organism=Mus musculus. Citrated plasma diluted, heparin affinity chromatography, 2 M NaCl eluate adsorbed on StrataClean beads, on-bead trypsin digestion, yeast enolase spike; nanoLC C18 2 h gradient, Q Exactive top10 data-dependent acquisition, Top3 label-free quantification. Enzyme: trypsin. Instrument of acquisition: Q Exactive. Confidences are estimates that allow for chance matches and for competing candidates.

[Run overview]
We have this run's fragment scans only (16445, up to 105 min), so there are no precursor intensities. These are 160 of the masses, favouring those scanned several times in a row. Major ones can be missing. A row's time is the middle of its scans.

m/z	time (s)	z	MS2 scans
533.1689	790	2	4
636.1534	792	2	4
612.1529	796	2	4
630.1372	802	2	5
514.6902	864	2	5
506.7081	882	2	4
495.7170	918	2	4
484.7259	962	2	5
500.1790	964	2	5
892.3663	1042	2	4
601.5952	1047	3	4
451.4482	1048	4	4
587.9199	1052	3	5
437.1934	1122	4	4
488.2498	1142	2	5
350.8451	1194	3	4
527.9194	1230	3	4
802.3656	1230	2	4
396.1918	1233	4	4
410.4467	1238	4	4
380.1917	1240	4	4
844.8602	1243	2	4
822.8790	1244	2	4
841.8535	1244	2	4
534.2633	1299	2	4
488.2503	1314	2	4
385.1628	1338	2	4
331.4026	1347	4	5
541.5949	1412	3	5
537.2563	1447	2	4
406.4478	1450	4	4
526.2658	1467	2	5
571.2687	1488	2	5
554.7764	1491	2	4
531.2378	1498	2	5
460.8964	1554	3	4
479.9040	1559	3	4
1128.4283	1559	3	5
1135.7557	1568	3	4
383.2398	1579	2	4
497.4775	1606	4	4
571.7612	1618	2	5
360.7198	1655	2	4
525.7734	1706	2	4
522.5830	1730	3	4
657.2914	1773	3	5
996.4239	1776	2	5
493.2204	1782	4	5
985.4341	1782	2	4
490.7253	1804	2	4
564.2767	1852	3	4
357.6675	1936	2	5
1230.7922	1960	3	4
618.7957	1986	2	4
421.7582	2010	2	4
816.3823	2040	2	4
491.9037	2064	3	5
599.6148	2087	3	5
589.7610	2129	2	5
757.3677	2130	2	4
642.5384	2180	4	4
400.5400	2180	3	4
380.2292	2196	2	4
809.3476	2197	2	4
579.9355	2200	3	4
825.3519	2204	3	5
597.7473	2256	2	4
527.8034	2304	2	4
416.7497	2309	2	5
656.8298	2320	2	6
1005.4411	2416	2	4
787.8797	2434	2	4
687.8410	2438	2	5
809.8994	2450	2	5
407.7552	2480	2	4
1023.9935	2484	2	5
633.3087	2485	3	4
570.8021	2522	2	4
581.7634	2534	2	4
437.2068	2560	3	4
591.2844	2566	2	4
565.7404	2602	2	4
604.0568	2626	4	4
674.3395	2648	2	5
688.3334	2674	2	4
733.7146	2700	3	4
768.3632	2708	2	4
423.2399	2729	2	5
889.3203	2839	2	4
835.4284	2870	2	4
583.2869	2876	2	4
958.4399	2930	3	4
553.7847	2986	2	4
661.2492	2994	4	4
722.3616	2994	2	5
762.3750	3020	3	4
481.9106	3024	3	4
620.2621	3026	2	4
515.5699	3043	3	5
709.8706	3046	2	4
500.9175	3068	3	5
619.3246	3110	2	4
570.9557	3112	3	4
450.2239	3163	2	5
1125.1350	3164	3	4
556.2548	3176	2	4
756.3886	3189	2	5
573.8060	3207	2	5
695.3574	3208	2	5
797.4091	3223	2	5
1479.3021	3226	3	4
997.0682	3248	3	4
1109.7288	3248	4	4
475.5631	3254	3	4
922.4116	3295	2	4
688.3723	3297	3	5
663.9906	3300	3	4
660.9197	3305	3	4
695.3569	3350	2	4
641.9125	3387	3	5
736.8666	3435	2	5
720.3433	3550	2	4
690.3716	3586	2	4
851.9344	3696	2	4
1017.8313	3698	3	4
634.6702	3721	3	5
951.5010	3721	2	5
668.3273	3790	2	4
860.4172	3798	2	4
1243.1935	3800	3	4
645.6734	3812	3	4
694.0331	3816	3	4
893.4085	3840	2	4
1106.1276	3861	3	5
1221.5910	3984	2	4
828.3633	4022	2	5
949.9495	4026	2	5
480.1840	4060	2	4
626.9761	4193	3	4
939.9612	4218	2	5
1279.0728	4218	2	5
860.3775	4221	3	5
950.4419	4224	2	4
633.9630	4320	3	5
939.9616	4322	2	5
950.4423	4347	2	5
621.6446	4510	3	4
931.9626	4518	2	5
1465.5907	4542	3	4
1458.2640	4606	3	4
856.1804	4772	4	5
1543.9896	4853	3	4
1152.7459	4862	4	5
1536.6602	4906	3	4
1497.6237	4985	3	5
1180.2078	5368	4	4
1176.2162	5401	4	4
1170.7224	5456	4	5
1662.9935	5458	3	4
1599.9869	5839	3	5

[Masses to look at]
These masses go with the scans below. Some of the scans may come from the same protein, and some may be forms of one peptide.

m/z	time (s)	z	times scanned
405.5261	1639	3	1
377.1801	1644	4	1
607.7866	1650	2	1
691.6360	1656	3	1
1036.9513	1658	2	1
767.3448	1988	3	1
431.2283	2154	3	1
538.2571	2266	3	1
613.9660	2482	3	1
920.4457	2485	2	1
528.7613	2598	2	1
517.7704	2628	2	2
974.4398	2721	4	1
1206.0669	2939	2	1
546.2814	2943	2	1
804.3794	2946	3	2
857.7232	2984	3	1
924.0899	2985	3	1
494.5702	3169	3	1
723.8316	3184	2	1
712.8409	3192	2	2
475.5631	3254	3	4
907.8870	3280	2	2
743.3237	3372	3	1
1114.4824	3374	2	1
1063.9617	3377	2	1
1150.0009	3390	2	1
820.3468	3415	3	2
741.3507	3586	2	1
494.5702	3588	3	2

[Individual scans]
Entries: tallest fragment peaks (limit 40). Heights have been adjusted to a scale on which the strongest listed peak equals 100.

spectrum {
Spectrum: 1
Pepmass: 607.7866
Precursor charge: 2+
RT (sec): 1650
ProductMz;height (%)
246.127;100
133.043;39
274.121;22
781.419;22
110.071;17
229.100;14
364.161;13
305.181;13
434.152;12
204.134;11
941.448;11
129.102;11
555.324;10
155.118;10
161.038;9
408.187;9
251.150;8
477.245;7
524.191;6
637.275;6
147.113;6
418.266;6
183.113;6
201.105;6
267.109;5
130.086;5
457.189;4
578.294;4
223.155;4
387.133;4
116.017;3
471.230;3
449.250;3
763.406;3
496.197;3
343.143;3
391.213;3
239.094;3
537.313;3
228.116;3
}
Suggested sequence: C(cam)LC(cam)PEHLTGK
Certainty: 0.99
Assigned peaks:
110.07	immonium H
129.10	y1-H2O
130.09	y1-NH3
133.04	a1
147.11	y1
204.13	y2
223.16	internal HL-CO
246.13	a2
251.15	internal HL
267.11	internal EH
274.12	b2
305.18	y3
364.16	internal PEH
387.13	internal C(cam)PE
391.21	y7^2+
418.27	y4
434.15	b3
471.23	y8^2+
477.25	internal PEHL
524.19	internal C(cam)PEH
537.31	y5-H2O
555.32	y5
578.29	internal PEHLT
763.41	y7-H2O
781.42	y7
941.45	y8

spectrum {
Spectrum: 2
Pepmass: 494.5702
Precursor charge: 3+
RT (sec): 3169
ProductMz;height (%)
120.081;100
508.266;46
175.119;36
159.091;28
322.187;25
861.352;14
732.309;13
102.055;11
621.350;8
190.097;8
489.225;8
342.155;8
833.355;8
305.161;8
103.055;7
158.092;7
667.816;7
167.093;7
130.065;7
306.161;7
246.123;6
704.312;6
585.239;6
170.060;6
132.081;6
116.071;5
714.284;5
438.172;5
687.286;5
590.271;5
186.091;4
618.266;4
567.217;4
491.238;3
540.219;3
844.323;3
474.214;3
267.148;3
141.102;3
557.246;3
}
Suggested sequence: FFH(cam)ENELWFR
Certainty: 0.55
Runners-up: (cam)-FFHENELWFR 0.15
The doubt is over which residue is modified.
Assigned peaks (top candidate):
102.06	immonium E
120.08	immonium F
158.09	y1-NH3
159.09	immonium W
175.12	y1
246.12	y3-NH3^2+
267.15	a2
305.16	y2-NH3
322.19	y2
342.16	internal FH(cam)
438.17	internal H(cam)EN
489.23	b3
491.24	y3-NH3
508.27	y3
567.22	internal H(cam)ENE
585.24	internal FH(cam)EN
590.27	a4
618.27	b4
621.35	y4
667.82	y9^2+
704.31	a5
732.31	b5
833.36	a6
844.32	b6-NH3
861.35	b6

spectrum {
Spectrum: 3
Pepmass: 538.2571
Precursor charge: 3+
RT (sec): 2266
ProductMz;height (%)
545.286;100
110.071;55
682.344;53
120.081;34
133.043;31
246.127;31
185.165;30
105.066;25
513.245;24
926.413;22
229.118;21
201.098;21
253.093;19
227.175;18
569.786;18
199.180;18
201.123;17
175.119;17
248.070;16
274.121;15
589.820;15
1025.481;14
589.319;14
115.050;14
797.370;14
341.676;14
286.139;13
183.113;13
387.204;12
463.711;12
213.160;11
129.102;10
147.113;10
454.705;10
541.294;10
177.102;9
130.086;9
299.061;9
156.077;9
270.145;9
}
Suggested sequence: GGSC(cam)LLVEDHPLC(cam)R
Certainty: 0.99
Assigned peaks:
110.07	immonium H
115.05	b2
133.04	immonium C(cam)
175.12	y1
185.17	internal LV-CO
199.18	internal LL-CO
201.12	internal VE-CO
213.16	internal LV
227.18	internal LL
229.12	internal VE
246.13	internal C(cam)L-CO
248.07	internal SC(cam)
253.09	internal DH
274.12	internal C(cam)L
341.68	y5^2+
387.20	internal C(cam)LL
454.71	y7-H2O^2+
463.71	y7^2+
513.25	y8^2+
545.29	y4
569.79	y9^2+
682.34	y5
797.37	y6
926.41	y7
1025.48	y8

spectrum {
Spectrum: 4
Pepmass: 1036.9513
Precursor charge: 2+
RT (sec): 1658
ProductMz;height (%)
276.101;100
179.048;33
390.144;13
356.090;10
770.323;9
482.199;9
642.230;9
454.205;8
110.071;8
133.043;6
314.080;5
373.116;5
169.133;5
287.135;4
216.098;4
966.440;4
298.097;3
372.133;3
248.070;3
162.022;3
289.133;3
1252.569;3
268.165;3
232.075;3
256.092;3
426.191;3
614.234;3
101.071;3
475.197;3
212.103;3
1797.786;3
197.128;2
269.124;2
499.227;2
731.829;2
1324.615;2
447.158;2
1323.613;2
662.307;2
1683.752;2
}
Suggested sequence: GSEAHC(cam)KPVASQAC(cam)SINPC(cam)
Certainty: 0.99
Assigned peaks:
101.07	immonium Q
110.07	immonium H
133.04	immonium C(cam)
169.13	internal PV-CO
179.05	y1
197.13	internal PV
212.10	internal NP
216.10	internal SQ
232.08	internal AC(cam)
248.07	internal C(cam)S
256.09	b3-H2O
268.17	internal PVA
269.12	internal ASQ-H2O
276.10	y2
287.14	internal ASQ
289.13	internal C(cam)K
298.10	internal HC(cam)
372.13	y3-H2O
373.12	y3-NH3
390.14	y3
426.19	internal HC(cam)K
454.21	a5
475.20	internal C(cam)SIN
482.20	b5
614.23	a6
642.23	b6
662.31	b13^2+
770.32	b7
966.44	b9
1252.57	b12
1323.61	b13
1324.62	b13 13C
1683.75	b16
1797.79	b17

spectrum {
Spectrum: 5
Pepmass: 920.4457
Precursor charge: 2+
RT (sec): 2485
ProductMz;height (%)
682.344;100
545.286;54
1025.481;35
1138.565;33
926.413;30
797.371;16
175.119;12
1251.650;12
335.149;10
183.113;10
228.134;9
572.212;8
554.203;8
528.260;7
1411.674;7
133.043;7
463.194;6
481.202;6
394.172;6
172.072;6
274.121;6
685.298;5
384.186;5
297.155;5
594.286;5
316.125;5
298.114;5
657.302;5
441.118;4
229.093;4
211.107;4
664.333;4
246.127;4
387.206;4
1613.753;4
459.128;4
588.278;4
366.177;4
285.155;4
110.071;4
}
Relative to scan 3, the neutral mass is about 227.13 Da heavier. Recurring here: that scan's y1, y4, y5, y6, y7 and y8.
Suggested sequence: LNGGSC(cam)LLVEDHPLC(cam)R
Certainty: 0.99
Assigned peaks:
110.07	immonium H
133.04	immonium C(cam)
172.07	internal NG
175.12	y1
211.11	b2-NH3
228.13	b2
229.09	internal NGG
246.13	internal C(cam)L-CO
274.12	internal C(cam)L
285.16	b3
316.13	internal NGGS
335.15	y2
387.21	internal C(cam)LL
481.20	internal VEDH
528.26	y4-NH3
545.29	y4
572.21	b6-NH3
682.34	y5
685.30	b7-NH3
797.37	y6
926.41	y7
1025.48	y8
1138.57	y9
1251.65	y10
1411.67	y11

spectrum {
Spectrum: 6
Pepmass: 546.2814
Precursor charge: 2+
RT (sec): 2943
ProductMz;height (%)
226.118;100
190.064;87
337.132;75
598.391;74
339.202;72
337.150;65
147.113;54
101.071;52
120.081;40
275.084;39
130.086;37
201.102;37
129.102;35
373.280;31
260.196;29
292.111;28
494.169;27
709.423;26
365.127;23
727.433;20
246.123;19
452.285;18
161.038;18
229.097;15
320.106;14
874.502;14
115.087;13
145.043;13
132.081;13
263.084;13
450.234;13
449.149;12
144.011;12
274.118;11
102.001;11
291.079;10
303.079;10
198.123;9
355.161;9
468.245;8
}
Suggested sequence: (cam)-C(cam)FEPQLLK
Certainty: 0.70
Assigned peaks:
101.07	immonium Q
120.08	immonium F
129.10	y1-H2O
130.09	y1-NH3
147.11	y1
190.06	a1
198.12	internal PQ-CO
226.12	internal PQ
260.20	y2
337.13	a2
337.15	internal EPQ-H2O
339.20	internal PQL
355.16	internal EPQ
365.13	b2
373.28	y3
452.29	internal PQLL
468.25	internal EPQL
494.17	b3
598.39	y5
709.42	y6-H2O
727.43	y6
874.50	y7

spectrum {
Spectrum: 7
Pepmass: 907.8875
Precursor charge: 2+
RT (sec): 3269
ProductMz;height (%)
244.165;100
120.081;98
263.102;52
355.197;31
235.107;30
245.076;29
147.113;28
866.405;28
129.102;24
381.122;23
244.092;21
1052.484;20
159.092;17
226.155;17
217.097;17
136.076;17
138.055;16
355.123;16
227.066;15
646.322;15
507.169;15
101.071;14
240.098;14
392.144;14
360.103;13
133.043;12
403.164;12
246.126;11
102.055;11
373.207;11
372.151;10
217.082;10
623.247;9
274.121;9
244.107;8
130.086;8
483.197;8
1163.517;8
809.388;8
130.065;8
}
Suggested sequence: FDEDQQWGYC(cam)LEPK
Certainty: 0.99
Assigned peaks:
101.07	immonium Q
102.06	immonium E
120.08	immonium F
129.10	y1-H2O
130.09	y1-NH3
133.04	immonium C(cam)
136.08	immonium Y
147.11	y1
159.09	immonium W
217.08	internal DE-CO
226.16	y2-H2O
227.07	internal DE-H2O
235.11	a2
244.09	internal DQ
244.11	internal WG
244.17	y2
245.08	internal DE
246.13	internal C(cam)L-CO
263.10	b2
274.12	internal C(cam)L
355.20	y3-H2O
360.10	internal DED
372.15	internal DQQ
373.21	y3
381.12	internal GYC(cam)
392.14	b3
403.16	internal C(cam)LE
507.17	b4
646.32	y5
809.39	y6
866.41	y7
1052.48	y8
1163.52	y9-NH3

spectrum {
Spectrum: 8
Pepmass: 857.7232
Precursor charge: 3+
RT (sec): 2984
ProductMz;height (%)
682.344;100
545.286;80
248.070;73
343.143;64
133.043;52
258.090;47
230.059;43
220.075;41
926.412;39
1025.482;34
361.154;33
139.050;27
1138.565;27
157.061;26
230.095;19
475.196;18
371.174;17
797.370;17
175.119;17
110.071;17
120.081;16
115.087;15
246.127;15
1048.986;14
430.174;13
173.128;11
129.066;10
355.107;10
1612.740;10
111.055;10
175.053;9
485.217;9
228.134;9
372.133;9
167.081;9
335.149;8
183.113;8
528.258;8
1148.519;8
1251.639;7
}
Against scan 5, this peptide measures about 731.27 Da heavier. The peaks in common include that scan's y2, y4, y5, y6, y7, y8, y9 and y10.
Suggested sequence: C(cam)SINPC(cam)LNGGSC(cam)LLVEDHPLC(cam)R
Certainty: 0.99
Assigned peaks:
110.07	immonium H
133.04	a1
175.12	y1
220.08	a2
228.13	internal IN
230.06	b2-H2O
230.10	internal PC(cam)-CO
248.07	b2
258.09	internal PC(cam)
335.15	y2
343.14	b3-H2O
361.15	b3
371.17	internal PC(cam)L
372.13	internal NPC(cam)
475.20	b4
485.22	internal INPC(cam)
528.26	y4-NH3
545.29	y4
682.34	y5
797.37	y6
926.41	y7
1025.48	y8
1048.99	y18^2+
1138.57	y9
1251.64	y10
1612.74	y14

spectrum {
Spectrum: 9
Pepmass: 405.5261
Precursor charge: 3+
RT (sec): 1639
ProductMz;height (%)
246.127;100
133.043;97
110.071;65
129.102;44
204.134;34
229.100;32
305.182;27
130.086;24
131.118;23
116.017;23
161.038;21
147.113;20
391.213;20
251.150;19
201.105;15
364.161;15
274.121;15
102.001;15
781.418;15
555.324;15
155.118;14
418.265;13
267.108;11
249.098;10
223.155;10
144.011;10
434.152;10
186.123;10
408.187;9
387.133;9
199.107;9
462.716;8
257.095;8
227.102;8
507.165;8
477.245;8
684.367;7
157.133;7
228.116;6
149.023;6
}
The same neutral mass as scan 1, at another charge and at about the same time. The peaks in common include scan 1's b3, y1, y2, y3, y4, y5, y7 and y7^2+.
Suggested sequence: C(cam)LC(cam)PEHLTGK
Certainty: 0.99
Assigned peaks:
110.07	immonium H
129.10	y1-H2O
130.09	y1-NH3
133.04	a1
147.11	y1
186.12	y2-H2O
199.11	internal PE-CO
204.13	y2
223.16	internal HL-CO
227.10	internal PE
246.13	a2
249.10	internal EH-H2O
251.15	internal HL
267.11	internal EH
274.12	b2
305.18	y3
364.16	internal PEH
387.13	internal C(cam)PE
391.21	y7^2+
418.27	y4
434.15	b3
462.72	y8-NH3^2+
477.25	internal PEHL
555.32	y5
684.37	y6
781.42	y7

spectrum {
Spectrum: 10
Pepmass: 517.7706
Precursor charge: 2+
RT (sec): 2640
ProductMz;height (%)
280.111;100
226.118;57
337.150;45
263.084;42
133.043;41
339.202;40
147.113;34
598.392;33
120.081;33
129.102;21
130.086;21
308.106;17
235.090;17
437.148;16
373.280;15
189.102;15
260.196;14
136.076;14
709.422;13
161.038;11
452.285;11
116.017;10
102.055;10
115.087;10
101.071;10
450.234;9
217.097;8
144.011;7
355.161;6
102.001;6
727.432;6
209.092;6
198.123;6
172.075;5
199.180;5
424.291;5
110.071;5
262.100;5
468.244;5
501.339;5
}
Suggested sequence: C(cam)FEPQLLK
Certainty: 0.99
Assigned peaks:
101.07	immonium Q
102.06	immonium E
120.08	immonium F
129.10	y1-H2O
130.09	y1-NH3
133.04	a1
147.11	y1
198.12	internal PQ-CO
226.12	internal PQ
260.20	y2
280.11	a2
308.11	b2
337.15	internal EPQ-H2O
339.20	internal PQL
355.16	internal EPQ
373.28	y3
437.15	b3
452.29	internal PQLL
468.24	internal EPQL
501.34	y4
598.39	y5
709.42	y6-H2O
727.43	y6

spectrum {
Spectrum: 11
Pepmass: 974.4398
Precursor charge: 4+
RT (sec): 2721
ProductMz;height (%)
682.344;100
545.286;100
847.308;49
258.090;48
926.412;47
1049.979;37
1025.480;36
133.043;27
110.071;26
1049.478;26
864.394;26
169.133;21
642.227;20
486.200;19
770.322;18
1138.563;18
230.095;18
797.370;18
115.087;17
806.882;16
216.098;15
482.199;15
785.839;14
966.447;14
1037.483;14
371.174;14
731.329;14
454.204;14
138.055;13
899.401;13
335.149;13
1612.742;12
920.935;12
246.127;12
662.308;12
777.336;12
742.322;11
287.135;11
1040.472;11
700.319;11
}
Relative to scan 8, this peptide measures about 1323.58 Da heavier. The peaks in common include scan 8's y2, y4, y5, y6, y7, y8, y9 and y14.
Suggested sequence: GSEAHC(cam)KPVASQAC(cam)SINPC(cam)LN(deam)GGSC(cam)LLVEDHPLC(cam)R
Certainty: 0.90
Assigned peaks:
110.07	immonium H
133.04	immonium C(cam)
216.10	internal SQ
230.10	internal PC(cam)-CO
258.09	internal PC(cam)
287.14	internal ASQ
335.15	y2
371.17	internal PC(cam)L
454.20	a5
482.20	b5
486.20	internal PC(cam)LN(deam)
545.29	y4
642.23	b6
662.31	b13^2+
682.34	y5
742.32	b14^2+
770.32	b7
785.84	b15^2+
797.37	y6
806.88	y14^2+
864.39	y15^2+
899.40	b17^2+
920.94	y16^2+
926.41	y7
966.45	b9
1025.48	y8
1037.48	b10
1040.47	y18-H2O^2+
1049.48	y18^2+
1049.98	y18^2+ 13C
1138.56	y9
1612.74	y14

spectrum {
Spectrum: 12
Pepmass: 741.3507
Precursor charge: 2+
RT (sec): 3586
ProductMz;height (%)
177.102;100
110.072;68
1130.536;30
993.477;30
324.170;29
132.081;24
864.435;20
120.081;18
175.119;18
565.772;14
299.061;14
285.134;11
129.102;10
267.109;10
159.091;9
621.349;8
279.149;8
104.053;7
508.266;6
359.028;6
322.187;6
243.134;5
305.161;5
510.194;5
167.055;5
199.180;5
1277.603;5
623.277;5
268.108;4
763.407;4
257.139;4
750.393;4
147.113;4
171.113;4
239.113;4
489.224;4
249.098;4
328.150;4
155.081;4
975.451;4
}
Suggested sequence: (cam)-FFHENELWFR
Certainty: 0.85
Assigned peaks:
110.07	immonium H
120.08	immonium F
159.09	immonium W
175.12	y1
177.10	a1
239.11	internal HE-CO
243.13	internal EL
249.10	internal HE-H2O
257.14	internal FH-CO
267.11	internal HE
285.13	internal FH
305.16	y2-NH3
322.19	y2
324.17	a2
489.22	b3
508.27	y3
510.19	internal HENE
565.77	y8^2+
621.35	y4
750.39	y5
864.44	y6
993.48	y7
1130.54	y8
1277.60	y9

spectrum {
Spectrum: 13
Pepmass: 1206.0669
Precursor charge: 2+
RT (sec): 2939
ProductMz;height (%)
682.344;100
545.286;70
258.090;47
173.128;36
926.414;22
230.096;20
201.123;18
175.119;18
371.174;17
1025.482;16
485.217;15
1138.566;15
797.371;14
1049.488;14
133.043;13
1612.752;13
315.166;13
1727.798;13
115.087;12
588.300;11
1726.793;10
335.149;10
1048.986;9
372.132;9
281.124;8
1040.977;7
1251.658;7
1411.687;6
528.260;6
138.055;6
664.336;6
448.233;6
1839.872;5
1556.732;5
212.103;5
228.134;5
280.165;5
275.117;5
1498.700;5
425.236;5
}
Against scan 8, this peptide measures about 160.03 Da lighter. Shared peaks include scan 8's y5, y6, y7, y8, y9, y10, y14 and y18^2+. Moved by the same mass: that scan's b3 to 201.12 (b2 here), b4 to 315.17 (b3 here).
Suggested sequence: SINPC(cam)LNGGSC(cam)LLVEDHPLC(cam)R
Certainty: 0.99
Assigned peaks:
133.04	immonium C(cam)
173.13	a2
175.12	y1
201.12	b2
212.10	internal NP
228.13	internal IN
230.10	internal PC(cam)-CO
258.09	internal PC(cam)
315.17	b3
335.15	y2
371.17	internal PC(cam)L
372.13	internal NPC(cam)
448.23	y3
485.22	internal INPC(cam)
528.26	y4-NH3
545.29	y4
682.34	y5
797.37	y6
926.41	y7
1025.48	y8
1048.99	y18^2+
1049.49	y18^2+ 13C
1138.57	y9
1251.66	y10
1411.69	y11
1498.70	y12
1612.75	y14
1726.79	y15
1727.80	y15 13C
1839.87	y16

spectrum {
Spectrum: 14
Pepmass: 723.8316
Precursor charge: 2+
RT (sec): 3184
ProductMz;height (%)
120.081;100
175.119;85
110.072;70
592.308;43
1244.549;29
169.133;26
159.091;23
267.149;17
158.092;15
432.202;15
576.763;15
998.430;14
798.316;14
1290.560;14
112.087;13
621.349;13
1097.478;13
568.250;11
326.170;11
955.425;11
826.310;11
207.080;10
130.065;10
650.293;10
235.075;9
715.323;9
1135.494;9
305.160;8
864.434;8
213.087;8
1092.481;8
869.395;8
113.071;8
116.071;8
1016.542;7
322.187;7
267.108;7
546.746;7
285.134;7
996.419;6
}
Compared with scan 12, the neutral mass is about 35.04 Da lighter. Recurring here: that scan's y1, y2, y4 and y6.
Suggested sequence: FFHENELWFR, carrying a sodium ion in place of a proton (+21.982 Da) at an undetermined site
Certainty: 0.90
Assigned peaks:
110.07	immonium H
112.09	immonium R-NH3
120.08	immonium F
158.09	y1-NH3
159.09	immonium W
175.12	y1
267.15	a2
285.13	internal FH
305.16	y2-NH3
322.19	y2
432.20	b3
568.25	y8-NH3^2+
576.76	y8^2+
621.35	y4
650.29	y9^2+
715.32	prec-NH3^2+
798.32	a6
826.31	b6
864.43	y6
998.43	y7-NH3
1135.49	y8-NH3

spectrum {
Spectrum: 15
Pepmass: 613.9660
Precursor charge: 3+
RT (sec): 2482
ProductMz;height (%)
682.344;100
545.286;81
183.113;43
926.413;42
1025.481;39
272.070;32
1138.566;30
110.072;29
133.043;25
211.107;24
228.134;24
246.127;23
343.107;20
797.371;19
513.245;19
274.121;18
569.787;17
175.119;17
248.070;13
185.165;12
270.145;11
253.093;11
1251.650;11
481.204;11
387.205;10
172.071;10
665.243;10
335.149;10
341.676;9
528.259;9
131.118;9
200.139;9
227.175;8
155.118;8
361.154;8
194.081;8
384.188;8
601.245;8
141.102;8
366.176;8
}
Same neutral mass as scan 5, at another charge and at about the same time. Shared peaks include that scan's y2, y4, y5, y6, y7, y8, y9 and y10.
Suggested sequence: LNGGSC(cam)LLVEDHPLC(cam)R
Certainty: 0.99
Assigned peaks:
110.07	immonium H
133.04	immonium C(cam)
172.07	internal NG
175.12	y1
200.14	a2
211.11	b2-NH3
227.18	internal LL
228.13	b2
246.13	internal C(cam)L-CO
248.07	internal SC(cam)
253.09	internal DH
274.12	internal C(cam)L
335.15	y2
341.68	y5^2+
361.15	internal SC(cam)L
387.21	internal C(cam)LL
481.20	internal VEDH
513.25	y8^2+
528.26	y4-NH3
545.29	y4
569.79	y9^2+
682.34	y5
797.37	y6
926.41	y7
1025.48	y8
1138.57	y9
1251.65	y10

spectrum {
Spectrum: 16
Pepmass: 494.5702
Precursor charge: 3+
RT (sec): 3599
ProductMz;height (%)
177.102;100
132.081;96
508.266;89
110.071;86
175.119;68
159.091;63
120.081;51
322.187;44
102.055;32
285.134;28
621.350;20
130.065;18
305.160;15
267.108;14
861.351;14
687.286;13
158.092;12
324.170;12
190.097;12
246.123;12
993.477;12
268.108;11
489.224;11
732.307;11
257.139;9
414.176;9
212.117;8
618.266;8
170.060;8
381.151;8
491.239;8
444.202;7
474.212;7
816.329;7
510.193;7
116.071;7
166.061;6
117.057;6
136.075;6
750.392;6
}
Same neutral mass as scan 12, in a different charge state and at about the same time. The peaks in common include that scan's b3, y1, y2, y3, y4, y5 and y7.
Suggested sequence: (cam)-FFHENELWFR
Certainty: 0.50
Runners-up: FFH(cam)ENELWFR 0.20
The doubt is over which residue is modified.
Assigned peaks (top candidate):
102.06	immonium E
110.07	immonium H
120.08	immonium F
158.09	y1-NH3
159.09	immonium W
175.12	y1
177.10	a1
246.12	y3-NH3^2+
257.14	internal FH-CO
267.11	internal HE
285.13	internal FH
305.16	y2-NH3
322.19	y2
324.17	a2
381.15	internal HEN
414.18	internal FHE
489.22	b3
491.24	y3-NH3
508.27	y3
510.19	internal HENE
618.27	b4
621.35	y4
732.31	b5
750.39	y5
861.35	b6
993.48	y7

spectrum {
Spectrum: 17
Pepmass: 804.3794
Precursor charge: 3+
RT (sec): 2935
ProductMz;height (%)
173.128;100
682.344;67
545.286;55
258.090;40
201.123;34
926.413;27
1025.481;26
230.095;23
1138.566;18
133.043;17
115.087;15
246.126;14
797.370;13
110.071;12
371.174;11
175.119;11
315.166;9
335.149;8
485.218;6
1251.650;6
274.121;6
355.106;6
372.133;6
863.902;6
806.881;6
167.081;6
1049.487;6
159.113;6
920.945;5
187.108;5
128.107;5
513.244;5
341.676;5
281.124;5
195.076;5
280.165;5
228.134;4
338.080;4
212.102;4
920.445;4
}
Same neutral mass as scan 13, in a different charge state and at about the same time. Shared peaks include scan 13's y2, y4, y5, y6, y7, y8, y9 and y10.
Suggested sequence: SINPC(cam)LNGGSC(cam)LLVEDHPLC(cam)R
Certainty: 0.99
Assigned peaks:
110.07	immonium H
133.04	immonium C(cam)
173.13	a2
175.12	y1
201.12	b2
212.10	internal NP
228.13	internal IN
230.10	internal PC(cam)-CO
246.13	internal C(cam)L-CO
258.09	internal PC(cam)
274.12	internal C(cam)L
315.17	b3
335.15	y2
341.68	y5^2+
371.17	internal PC(cam)L
372.13	internal NPC(cam)
485.22	internal INPC(cam)
513.24	y8^2+
545.29	y4
682.34	y5
797.37	y6
806.88	y14^2+
863.90	y15^2+
920.45	y16^2+
920.95	y16^2+ 13C
926.41	y7
1025.48	y8
1138.57	y9
1251.65	y10

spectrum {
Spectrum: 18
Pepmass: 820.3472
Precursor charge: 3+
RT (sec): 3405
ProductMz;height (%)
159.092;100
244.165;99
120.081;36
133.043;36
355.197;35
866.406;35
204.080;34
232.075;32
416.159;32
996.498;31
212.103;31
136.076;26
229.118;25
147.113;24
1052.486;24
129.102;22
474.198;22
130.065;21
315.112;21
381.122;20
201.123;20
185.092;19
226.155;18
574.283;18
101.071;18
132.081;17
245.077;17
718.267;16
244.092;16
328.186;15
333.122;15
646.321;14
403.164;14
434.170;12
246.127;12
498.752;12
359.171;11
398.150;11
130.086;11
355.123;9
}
Compared with scan 7, the neutral mass is about 644.26 Da heavier. Recurring here: that scan's y1, y2, y5, y7 and y8.
Suggested sequence: C(cam)ATTPNFDEDQQWGYC(cam)LEPK
Certainty: 0.90
Assigned peaks:
101.07	immonium Q
120.08	immonium F
129.10	y1-H2O
130.09	y1-NH3
133.04	a1
136.08	immonium Y
147.11	y1
159.09	immonium W
204.08	a2
212.10	internal PN
226.16	y2-H2O
232.08	b2
244.09	internal DQ
244.17	y2
245.08	internal DE
315.11	b3-H2O
333.12	b3
355.20	y3-H2O
359.17	internal PNF
381.12	internal GYC(cam)
403.16	internal C(cam)LE
416.16	b4-H2O
434.17	b4
474.20	internal PNFD
646.32	y5
718.27	internal PNFDED
866.41	y7
1052.49	y8

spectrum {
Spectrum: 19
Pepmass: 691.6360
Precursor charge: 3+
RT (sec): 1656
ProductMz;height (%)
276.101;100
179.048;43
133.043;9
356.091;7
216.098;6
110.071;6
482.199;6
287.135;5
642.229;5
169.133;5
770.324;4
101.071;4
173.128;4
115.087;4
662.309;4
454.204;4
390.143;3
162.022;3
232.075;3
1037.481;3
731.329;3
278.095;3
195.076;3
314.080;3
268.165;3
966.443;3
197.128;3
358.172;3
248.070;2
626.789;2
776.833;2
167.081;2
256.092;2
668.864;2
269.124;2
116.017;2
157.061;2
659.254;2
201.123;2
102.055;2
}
The same neutral mass as scan 4, in a different charge state and at about the same time. Shared peaks include scan 4's b5, b6, b7, b9, b13^2+, y1, y2 and y3.
Suggested sequence: GSEAHC(cam)KPVASQAC(cam)SINPC(cam)
Certainty: 0.99
Assigned peaks:
101.07	immonium Q
102.06	immonium E
110.07	immonium H
133.04	immonium C(cam)
169.13	internal PV-CO
173.13	internal SI-CO
179.05	y1
197.13	internal PV
201.12	internal SI
216.10	internal SQ
232.08	internal AC(cam)
248.07	internal C(cam)S
256.09	b3-H2O
268.17	internal PVA
269.12	internal ASQ-H2O
276.10	y2
287.14	internal ASQ
358.17	internal ASQA
390.14	y3
454.20	a5
482.20	b5
626.79	b12^2+
642.23	b6
662.31	b13^2+
770.32	b7
776.83	b15-H2O^2+
966.44	b9
1037.48	b10

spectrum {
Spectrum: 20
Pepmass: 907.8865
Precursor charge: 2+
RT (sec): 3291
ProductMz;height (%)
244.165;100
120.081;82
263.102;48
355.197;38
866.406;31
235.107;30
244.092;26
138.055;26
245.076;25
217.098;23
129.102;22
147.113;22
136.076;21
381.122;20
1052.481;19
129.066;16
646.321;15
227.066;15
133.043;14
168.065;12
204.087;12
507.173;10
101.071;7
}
Same precursor as scan 7 and at about the same time. Shared peaks include scan 7's b2, b4, y1, y2, y5, y7 and y8.
Suggested sequence: FDEDQQWGYC(cam)LEPK
Certainty: 0.99
Assigned peaks:
101.07	immonium Q
120.08	immonium F
129.10	y1-H2O
133.04	immonium C(cam)
136.08	immonium Y
147.11	y1
227.07	internal DE-H2O
235.11	a2
244.09	internal DQ
244.17	y2
245.08	internal DE
263.10	b2
355.20	y3-H2O
381.12	internal GYC(cam)
507.17	b4
646.32	y5
866.41	y7
1052.48	y8

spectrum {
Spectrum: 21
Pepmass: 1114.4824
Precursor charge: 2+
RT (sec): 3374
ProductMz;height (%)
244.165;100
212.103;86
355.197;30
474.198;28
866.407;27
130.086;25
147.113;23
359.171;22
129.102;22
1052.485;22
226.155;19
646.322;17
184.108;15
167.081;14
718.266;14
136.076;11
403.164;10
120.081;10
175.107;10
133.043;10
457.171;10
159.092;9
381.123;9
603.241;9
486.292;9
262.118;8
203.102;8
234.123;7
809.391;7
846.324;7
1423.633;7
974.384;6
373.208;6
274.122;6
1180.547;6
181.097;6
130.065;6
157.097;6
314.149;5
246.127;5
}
Compared with scan 18, the neutral mass is about 231.07 Da lighter. Shared peaks include scan 18's y1, y2, y5, y7 and y8. Shifted by that mass: scan 18's b4 to 203.10 (b2 here).
Suggested sequence: TTPNFDEDQQWGYC(cam)LEPK
Certainty: 0.99
Assigned peaks:
120.08	immonium F
129.10	y1-H2O
130.09	y1-NH3
133.04	immonium C(cam)
136.08	immonium Y
147.11	y1
159.09	immonium W
175.11	a2
184.11	internal PN-CO
203.10	b2
212.10	internal PN
226.16	y2-H2O
234.12	internal NF-CO
244.17	y2
246.13	internal C(cam)L-CO
262.12	internal NF
274.12	internal C(cam)L
355.20	y3-H2O
359.17	internal PNF
373.21	y3
381.12	internal GYC(cam)
403.16	internal C(cam)LE
474.20	internal PNFD
486.29	y4
603.24	internal PNFDE
646.32	y5
718.27	internal PNFDED
809.39	y6
866.41	y7
1052.49	y8
1180.55	y9
1423.63	y11

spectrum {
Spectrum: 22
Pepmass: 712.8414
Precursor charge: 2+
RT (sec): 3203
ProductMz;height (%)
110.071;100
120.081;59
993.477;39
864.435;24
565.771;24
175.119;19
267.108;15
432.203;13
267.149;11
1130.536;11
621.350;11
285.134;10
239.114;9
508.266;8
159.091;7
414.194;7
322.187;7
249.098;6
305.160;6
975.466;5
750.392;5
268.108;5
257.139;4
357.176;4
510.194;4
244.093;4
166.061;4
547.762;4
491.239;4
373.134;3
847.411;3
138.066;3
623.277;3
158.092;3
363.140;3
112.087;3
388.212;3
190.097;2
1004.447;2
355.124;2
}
Compared with scan 12, the neutral mass is about 57.02 Da lighter. Recurring here: that scan's y2, y3, y4, y5, y6, y7, y8 and y8^2+. Moved by the same mass: that scan's b3 to 432.20.
Suggested sequence: FFHENELWFR
Certainty: 0.99
Assigned peaks:
110.07	immonium H
112.09	immonium R-NH3
120.08	immonium F
158.09	y1-NH3
159.09	immonium W
175.12	y1
239.11	internal HE-CO
244.09	internal EN
249.10	internal HE-H2O
257.14	internal FH-CO
267.11	internal HE
267.15	a2
285.13	internal FH
305.16	y2-NH3
322.19	y2
355.12	internal ENE-H2O
357.18	internal NEL
373.13	internal ENE
414.19	b3-H2O
432.20	b3
491.24	y3-NH3
508.27	y3
510.19	internal HENE
565.77	y8^2+
621.35	y4
750.39	y5
847.41	y6-NH3
864.44	y6
975.47	y7-H2O
993.48	y7
1130.54	y8

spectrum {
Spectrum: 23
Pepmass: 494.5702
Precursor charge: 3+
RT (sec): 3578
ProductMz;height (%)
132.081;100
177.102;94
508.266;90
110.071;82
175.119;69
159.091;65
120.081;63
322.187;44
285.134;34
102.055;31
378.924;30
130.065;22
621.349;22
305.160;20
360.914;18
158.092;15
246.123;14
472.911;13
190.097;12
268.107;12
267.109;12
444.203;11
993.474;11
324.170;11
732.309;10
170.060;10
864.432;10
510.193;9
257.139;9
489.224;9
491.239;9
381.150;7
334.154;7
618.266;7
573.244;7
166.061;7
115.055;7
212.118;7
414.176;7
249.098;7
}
The same neutral mass as scan 12, at another charge and at about the same time. The peaks in common include that scan's b3, y1, y2, y3, y4, y6 and y7.
Suggested sequence: (cam)-FFHENELWFR
Certainty: 0.55
Runners-up: FFH(cam)ENELWFR 0.15
The doubt is over which residue is modified.
Assigned peaks (top candidate):
102.06	immonium E
110.07	immonium H
120.08	immonium F
158.09	y1-NH3
159.09	immonium W
175.12	y1
177.10	a1
246.12	y3-NH3^2+
249.10	internal HE-H2O
257.14	internal FH-CO
267.11	internal HE
285.13	internal FH
305.16	y2-NH3
322.19	y2
324.17	a2
334.15	b2-H2O
381.15	internal HEN
414.18	internal FHE
489.22	b3
491.24	y3-NH3
508.27	y3
510.19	internal HENE
618.27	b4
621.35	y4
732.31	b5
864.43	y6
993.47	y7

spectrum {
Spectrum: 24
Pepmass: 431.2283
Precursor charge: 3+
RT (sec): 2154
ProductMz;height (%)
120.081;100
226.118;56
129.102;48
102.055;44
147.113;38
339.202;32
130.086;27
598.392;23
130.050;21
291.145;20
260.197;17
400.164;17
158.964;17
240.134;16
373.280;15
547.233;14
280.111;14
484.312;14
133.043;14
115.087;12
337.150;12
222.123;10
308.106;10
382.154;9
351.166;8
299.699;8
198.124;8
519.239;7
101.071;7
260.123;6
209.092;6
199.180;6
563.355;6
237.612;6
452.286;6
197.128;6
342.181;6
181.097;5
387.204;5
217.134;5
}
Compared with scan 10, the neutral mass is about 257.14 Da heavier. The peaks in common include scan 10's y1, y2, y3 and y5.
Suggested sequence: EKC(cam)FEPQLLK
Certainty: 0.90
Assigned peaks:
101.07	immonium Q
102.06	a1
120.08	immonium F
129.10	y1-H2O
130.09	y1-NH3
133.04	immonium C(cam)
147.11	y1
198.12	internal PQ-CO
226.12	internal PQ
240.13	b2-H2O
260.20	y2
280.11	internal C(cam)F-CO
299.70	y5^2+
308.11	internal C(cam)F
339.20	internal PQL
373.28	y3
400.16	b3-H2O
452.29	internal PQLL
484.31	y4-NH3
547.23	b4-H2O
598.39	y5

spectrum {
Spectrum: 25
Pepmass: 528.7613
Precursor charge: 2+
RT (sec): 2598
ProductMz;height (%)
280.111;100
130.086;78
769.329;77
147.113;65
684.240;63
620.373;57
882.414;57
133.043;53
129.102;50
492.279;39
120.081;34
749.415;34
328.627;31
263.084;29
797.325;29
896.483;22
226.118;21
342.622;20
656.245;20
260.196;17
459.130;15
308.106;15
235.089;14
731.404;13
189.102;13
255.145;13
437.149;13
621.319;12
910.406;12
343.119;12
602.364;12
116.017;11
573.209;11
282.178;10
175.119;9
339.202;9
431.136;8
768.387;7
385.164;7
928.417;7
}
Relative to scan 10, this peptide measures about 21.98 Da heavier. Shared peaks include that scan's b2, y1 and y2. Moved by the same mass: that scan's b3 to 459.13, y6 to 749.42.
Suggested sequence: C(cam)FEPQLLK with a sodium ion in place of a proton (+21.982 Da); the site is not settled
Certainty: 0.90
Assigned peaks:
120.08	immonium F
129.10	y1-H2O
130.09	y1-NH3
133.04	a1
147.11	y1
226.12	internal PQ
260.20	y2
280.11	a2
308.11	b2
339.20	internal PQL
431.14	a3
459.13	b3
656.25	a5
684.24	b5
731.40	y6-H2O
749.42	y6
769.33	a6
797.33	b6
882.41	a7
896.48	y7
910.41	b7

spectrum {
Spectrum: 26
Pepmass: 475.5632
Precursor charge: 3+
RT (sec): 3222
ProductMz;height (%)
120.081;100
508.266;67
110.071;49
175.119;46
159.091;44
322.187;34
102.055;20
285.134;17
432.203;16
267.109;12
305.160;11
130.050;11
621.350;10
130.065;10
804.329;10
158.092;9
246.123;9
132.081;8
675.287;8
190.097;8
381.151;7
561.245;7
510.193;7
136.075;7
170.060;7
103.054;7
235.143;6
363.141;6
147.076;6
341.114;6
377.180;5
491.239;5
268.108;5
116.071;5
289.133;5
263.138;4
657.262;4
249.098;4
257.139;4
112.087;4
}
Same neutral mass as scan 22, at another charge and at about the same time. The peaks in common include that scan's b3, y1, y2, y3 and y4.
Suggested sequence: FFHENELWFR
Certainty: 0.90
Runners-up: FHFENELWFR 0.05
The peaks leave doubt about the order of one residue pair.
Assigned peaks (top candidate):
102.06	immonium E
110.07	immonium H
112.09	immonium R-NH3
120.08	immonium F
158.09	y1-NH3
159.09	immonium W
175.12	y1
246.12	y3-NH3^2+
249.10	internal HE-H2O
257.14	internal FH-CO
267.11	internal HE
285.13	internal FH
305.16	y2-NH3
322.19	y2
363.14	internal HEN-H2O
381.15	internal HEN
432.20	b3
491.24	y3-NH3
508.27	y3
510.19	internal HENE
561.25	b4
621.35	y4
675.29	b5
804.33	b6

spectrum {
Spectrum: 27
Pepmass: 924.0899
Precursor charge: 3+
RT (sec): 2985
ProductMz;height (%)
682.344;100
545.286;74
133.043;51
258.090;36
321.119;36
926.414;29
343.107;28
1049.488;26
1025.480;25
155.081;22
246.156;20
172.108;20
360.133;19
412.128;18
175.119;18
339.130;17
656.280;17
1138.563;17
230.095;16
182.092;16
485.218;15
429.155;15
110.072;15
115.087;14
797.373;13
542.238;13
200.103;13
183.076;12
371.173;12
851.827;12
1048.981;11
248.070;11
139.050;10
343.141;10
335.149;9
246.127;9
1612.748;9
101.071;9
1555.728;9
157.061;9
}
Relative to scan 8, this peptide measures about 199.10 Da heavier. Shared peaks include scan 8's y4, y5, y6, y7, y8, y9, y14 and y18^2+.
Suggested sequence: QAC(cam)SINPC(cam)LNGGSC(cam)LLVEDHPLC(cam)R
Certainty: 0.99
Assigned peaks:
101.07	a1
110.07	immonium H
133.04	immonium C(cam)
172.11	a2
175.12	y1
182.09	b2-H2O
183.08	b2-NH3
200.10	b2
230.10	internal PC(cam)-CO
248.07	internal C(cam)S
258.09	internal PC(cam)
335.15	y2
343.11	b3-NH3
360.13	b3
371.17	internal PC(cam)L
429.16	b4-H2O
485.22	internal INPC(cam)
542.24	b5-H2O
545.29	y4
656.28	b6-H2O
682.34	y5
797.37	y6
926.41	y7
1025.48	y8
1048.98	y18^2+
1049.49	y18^2+ 13C
1138.56	y9
1555.73	y13
1612.75	y14

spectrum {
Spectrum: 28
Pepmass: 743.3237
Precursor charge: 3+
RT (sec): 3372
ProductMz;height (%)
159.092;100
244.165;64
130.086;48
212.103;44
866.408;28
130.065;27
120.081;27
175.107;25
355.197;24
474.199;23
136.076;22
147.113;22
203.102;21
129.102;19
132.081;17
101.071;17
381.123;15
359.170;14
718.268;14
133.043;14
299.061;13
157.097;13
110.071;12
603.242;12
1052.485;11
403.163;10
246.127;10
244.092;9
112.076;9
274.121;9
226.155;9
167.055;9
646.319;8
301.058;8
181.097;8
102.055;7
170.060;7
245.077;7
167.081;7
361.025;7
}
The same neutral mass as scan 21, in a different charge state and at about the same time. The peaks in common include that scan's b2, y1, y2, y5, y7 and y8.
Suggested sequence: TTPNFDEDQQWGYC(cam)LEPK
Certainty: 0.90
Assigned peaks:
101.07	immonium Q
102.06	immonium E
120.08	immonium F
129.10	y1-H2O
130.09	y1-NH3
133.04	immonium C(cam)
136.08	immonium Y
147.11	y1
159.09	immonium W
175.11	a2
203.10	b2
212.10	internal PN
226.16	y2-H2O
244.09	internal DQ
244.17	y2
245.08	internal DE
246.13	internal C(cam)L-CO
274.12	internal C(cam)L
355.20	y3-H2O
359.17	internal PNF
381.12	internal GYC(cam)
403.16	internal C(cam)LE
474.20	internal PNFD
603.24	internal PNFDE
646.32	y5
718.27	internal PNFDED
866.41	y7
1052.49	y8

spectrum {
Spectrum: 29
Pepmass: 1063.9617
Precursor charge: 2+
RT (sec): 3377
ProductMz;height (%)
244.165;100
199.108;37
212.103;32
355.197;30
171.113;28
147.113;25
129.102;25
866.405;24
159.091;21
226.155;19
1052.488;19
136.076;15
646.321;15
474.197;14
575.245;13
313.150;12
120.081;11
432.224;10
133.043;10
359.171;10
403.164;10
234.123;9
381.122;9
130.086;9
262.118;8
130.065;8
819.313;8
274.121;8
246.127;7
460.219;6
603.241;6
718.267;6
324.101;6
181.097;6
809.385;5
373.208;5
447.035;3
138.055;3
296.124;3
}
Against scan 28, this peptide measures about 101.04 Da lighter. The peaks in common include that scan's y1, y2, y5, y7 and y8.
Suggested sequence: TPNFDEDQQWGYC(cam)LEPK
Certainty: 0.99
Assigned peaks:
120.08	immonium F
129.10	y1-H2O
130.09	y1-NH3
133.04	immonium C(cam)
136.08	immonium Y
147.11	y1
159.09	immonium W
171.11	a2
181.10	b2-H2O
199.11	b2
212.10	internal PN
226.16	y2-H2O
234.12	internal NF-CO
244.17	y2
246.13	internal C(cam)L-CO
262.12	internal NF
274.12	internal C(cam)L
296.12	b3-NH3
313.15	b3
324.10	internal YC(cam)
355.20	y3-H2O
359.17	internal PNF
373.21	y3
381.12	internal GYC(cam)
403.16	internal C(cam)LE
432.22	a4
460.22	b4
474.20	internal PNFD
575.25	b5
603.24	internal PNFDE
646.32	y5
718.27	internal PNFDED
809.39	y6
819.31	b7
866.41	y7
1052.49	y8

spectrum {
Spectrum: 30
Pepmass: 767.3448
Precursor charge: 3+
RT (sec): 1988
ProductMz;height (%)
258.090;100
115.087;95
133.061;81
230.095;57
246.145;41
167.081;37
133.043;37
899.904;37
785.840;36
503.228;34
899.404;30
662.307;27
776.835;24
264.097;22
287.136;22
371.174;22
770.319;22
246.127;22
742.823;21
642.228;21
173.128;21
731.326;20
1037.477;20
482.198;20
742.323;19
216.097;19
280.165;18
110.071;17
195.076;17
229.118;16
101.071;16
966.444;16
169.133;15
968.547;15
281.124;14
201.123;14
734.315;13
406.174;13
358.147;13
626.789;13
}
Relative to scan 4, this peptide measures about 227.12 Da heavier. Recurring here: that scan's b5, b6, b7, b9 and b13^2+. Shifted by that mass: scan 4's y1 to 406.17 (y3 here), y2 to 503.23 (y4 here).
Suggested sequence: GSEAHC(cam)KPVASQAC(cam)SINPC(cam)LN
Certainty: 0.99
Assigned peaks:
101.07	immonium Q
110.07	immonium H
133.04	immonium C(cam)
133.06	y1
173.13	internal SI-CO
201.12	internal SI
216.10	internal SQ
229.12	y2-NH3
230.10	internal PC(cam)-CO
246.15	y2
258.09	internal PC(cam)
287.14	internal ASQ
371.17	internal PC(cam)L
406.17	y3
482.20	b5
503.23	y4
626.79	b12^2+
642.23	b6
662.31	b13^2+
742.32	b14^2+
742.82	b14^2+ 13C
770.32	b7
776.84	b15-H2O^2+
785.84	b15^2+
899.40	b17^2+
899.90	b17^2+ 13C
966.44	b9
1037.48	b10

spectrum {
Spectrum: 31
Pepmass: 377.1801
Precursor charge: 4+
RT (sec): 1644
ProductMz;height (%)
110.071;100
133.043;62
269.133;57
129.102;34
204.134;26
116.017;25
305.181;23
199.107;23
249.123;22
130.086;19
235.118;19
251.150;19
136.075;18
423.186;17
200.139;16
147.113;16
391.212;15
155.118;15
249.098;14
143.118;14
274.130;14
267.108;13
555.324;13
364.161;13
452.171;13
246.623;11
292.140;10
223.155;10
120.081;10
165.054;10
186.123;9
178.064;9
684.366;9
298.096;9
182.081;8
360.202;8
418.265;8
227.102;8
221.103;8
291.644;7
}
Against scan 1, this peptide measures about 291.13 Da heavier. The peaks in common include scan 1's y1, y2, y3, y4, y5 and y7^2+.
Suggested sequence: GPHC(cam)LC(cam)PEHLTGK
Certainty: 0.99
Assigned peaks:
110.07	immonium H
129.10	y1-H2O
130.09	y1-NH3
133.04	immonium C(cam)
147.11	y1
186.12	y2-H2O
204.13	y2
274.13	b3-H2O
292.14	b3
305.18	y3
364.16	internal PEH
391.21	y7^2+
418.27	y4
452.17	b4
555.32	y5
684.37	y6

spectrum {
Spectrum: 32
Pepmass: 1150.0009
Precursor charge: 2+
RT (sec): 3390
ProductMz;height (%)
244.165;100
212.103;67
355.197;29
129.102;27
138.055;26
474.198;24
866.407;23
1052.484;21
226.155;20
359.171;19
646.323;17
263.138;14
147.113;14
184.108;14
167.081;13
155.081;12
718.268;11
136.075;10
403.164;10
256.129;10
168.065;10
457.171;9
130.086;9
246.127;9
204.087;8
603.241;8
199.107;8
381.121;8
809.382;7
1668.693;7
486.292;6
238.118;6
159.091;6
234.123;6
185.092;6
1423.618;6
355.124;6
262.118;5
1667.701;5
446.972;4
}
Compared with scan 21, this peptide measures about 71.04 Da heavier. Shared peaks include that scan's y1, y2, y4, y5, y6, y7, y8 and y11.
Suggested sequence: ATTPNFDEDQQWGYC(cam)LEPK
Certainty: 0.99
Assigned peaks:
129.10	y1-H2O
130.09	y1-NH3
136.08	immonium Y
147.11	y1
155.08	b2-H2O
159.09	immonium W
184.11	internal PN-CO
199.11	internal TP
212.10	internal PN
226.16	y2-H2O
234.12	internal NF-CO
244.17	y2
256.13	b3-H2O
262.12	internal NF
355.20	y3-H2O
359.17	internal PNF
381.12	internal GYC(cam)
403.16	internal C(cam)LE
474.20	internal PNFD
486.29	y4
603.24	internal PNFDE
646.32	y5
718.27	internal PNFDED
809.38	y6
866.41	y7
1052.48	y8
1423.62	y11
1667.70	y13
1668.69	y13 13C

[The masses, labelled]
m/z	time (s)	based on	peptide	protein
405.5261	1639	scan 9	C(cam)LC(cam)PEHLTGK	F12
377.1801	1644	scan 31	GPHC(cam)LC(cam)PEHLTGK	F12
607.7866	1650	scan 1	C(cam)LC(cam)PEHLTGK	F12
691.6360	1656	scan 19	GSEAHC(cam)KPVASQAC(cam)SINPC(cam)	F12
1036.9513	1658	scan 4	GSEAHC(cam)KPVASQAC(cam)SINPC(cam)	F12
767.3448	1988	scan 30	GSEAHC(cam)KPVASQAC(cam)SINPC(cam)LN	F12
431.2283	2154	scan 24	EKC(cam)FEPQLLK	F12
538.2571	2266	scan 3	GGSC(cam)LLVEDHPLC(cam)R	F12
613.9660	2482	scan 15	LNGGSC(cam)LLVEDHPLC(cam)R	F12
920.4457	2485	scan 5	LNGGSC(cam)LLVEDHPLC(cam)R	F12
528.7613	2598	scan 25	C(cam)FEPQLLK plus a sodium ion in place of a proton (+21.982 Da), site not determined	F12
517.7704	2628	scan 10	C(cam)FEPQLLK	F12
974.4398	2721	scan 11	GSEAHC(cam)KPVASQAC(cam)SINPC(cam)LN(deam)GGSC(cam)LLVEDHPLC(cam)R	F12
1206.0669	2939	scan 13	SINPC(cam)LNGGSC(cam)LLVEDHPLC(cam)R	F12
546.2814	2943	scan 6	(cam)-C(cam)FEPQLLK (uncertain)	F12, if the peptide is right
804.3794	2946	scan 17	SINPC(cam)LNGGSC(cam)LLVEDHPLC(cam)R	F12
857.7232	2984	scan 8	C(cam)SINPC(cam)LNGGSC(cam)LLVEDHPLC(cam)R	F12
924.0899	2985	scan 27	QAC(cam)SINPC(cam)LNGGSC(cam)LLVEDHPLC(cam)R	F12
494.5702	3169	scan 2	FFH(cam)ENELWFR (uncertain)	F12, if the peptide is right
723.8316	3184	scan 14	FFHENELWFR with a sodium ion in place of a proton (+21.982 Da) (unlocalised)	F12
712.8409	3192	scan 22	FFHENELWFR	F12
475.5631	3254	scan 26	FFHENELWFR	F12
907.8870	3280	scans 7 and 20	FDEDQQWGYC(cam)LEPK	F12
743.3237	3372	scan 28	TTPNFDEDQQWGYC(cam)LEPK	F12
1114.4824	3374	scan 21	TTPNFDEDQQWGYC(cam)LEPK	F12
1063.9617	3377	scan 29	TPNFDEDQQWGYC(cam)LEPK	F12
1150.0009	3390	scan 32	ATTPNFDEDQQWGYC(cam)LEPK	F12
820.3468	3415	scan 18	C(cam)ATTPNFDEDQQWGYC(cam)LEPK	F12
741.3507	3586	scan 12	(cam)-FFHENELWFR	F12
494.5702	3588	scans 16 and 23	(cam)-FFHENELWFR (uncertain)	F12, if the peptide is right

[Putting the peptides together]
- Scans 1, 3, 4, 5, 7, 8, 9, 10, 11, 12, 13, 14, 15, 17, 18, 19, 20, 21, 22, 24, 25, 26, 27, 28, 29, 30, 31 and 32: 18 peptides of Coagulation factor XII (F12, Q80YC5). These scans cover residues 73-92, 116-128, 133-152 and 165-199 of its 597 residues. Scans 2, 6, 16 and 23 may belong here too.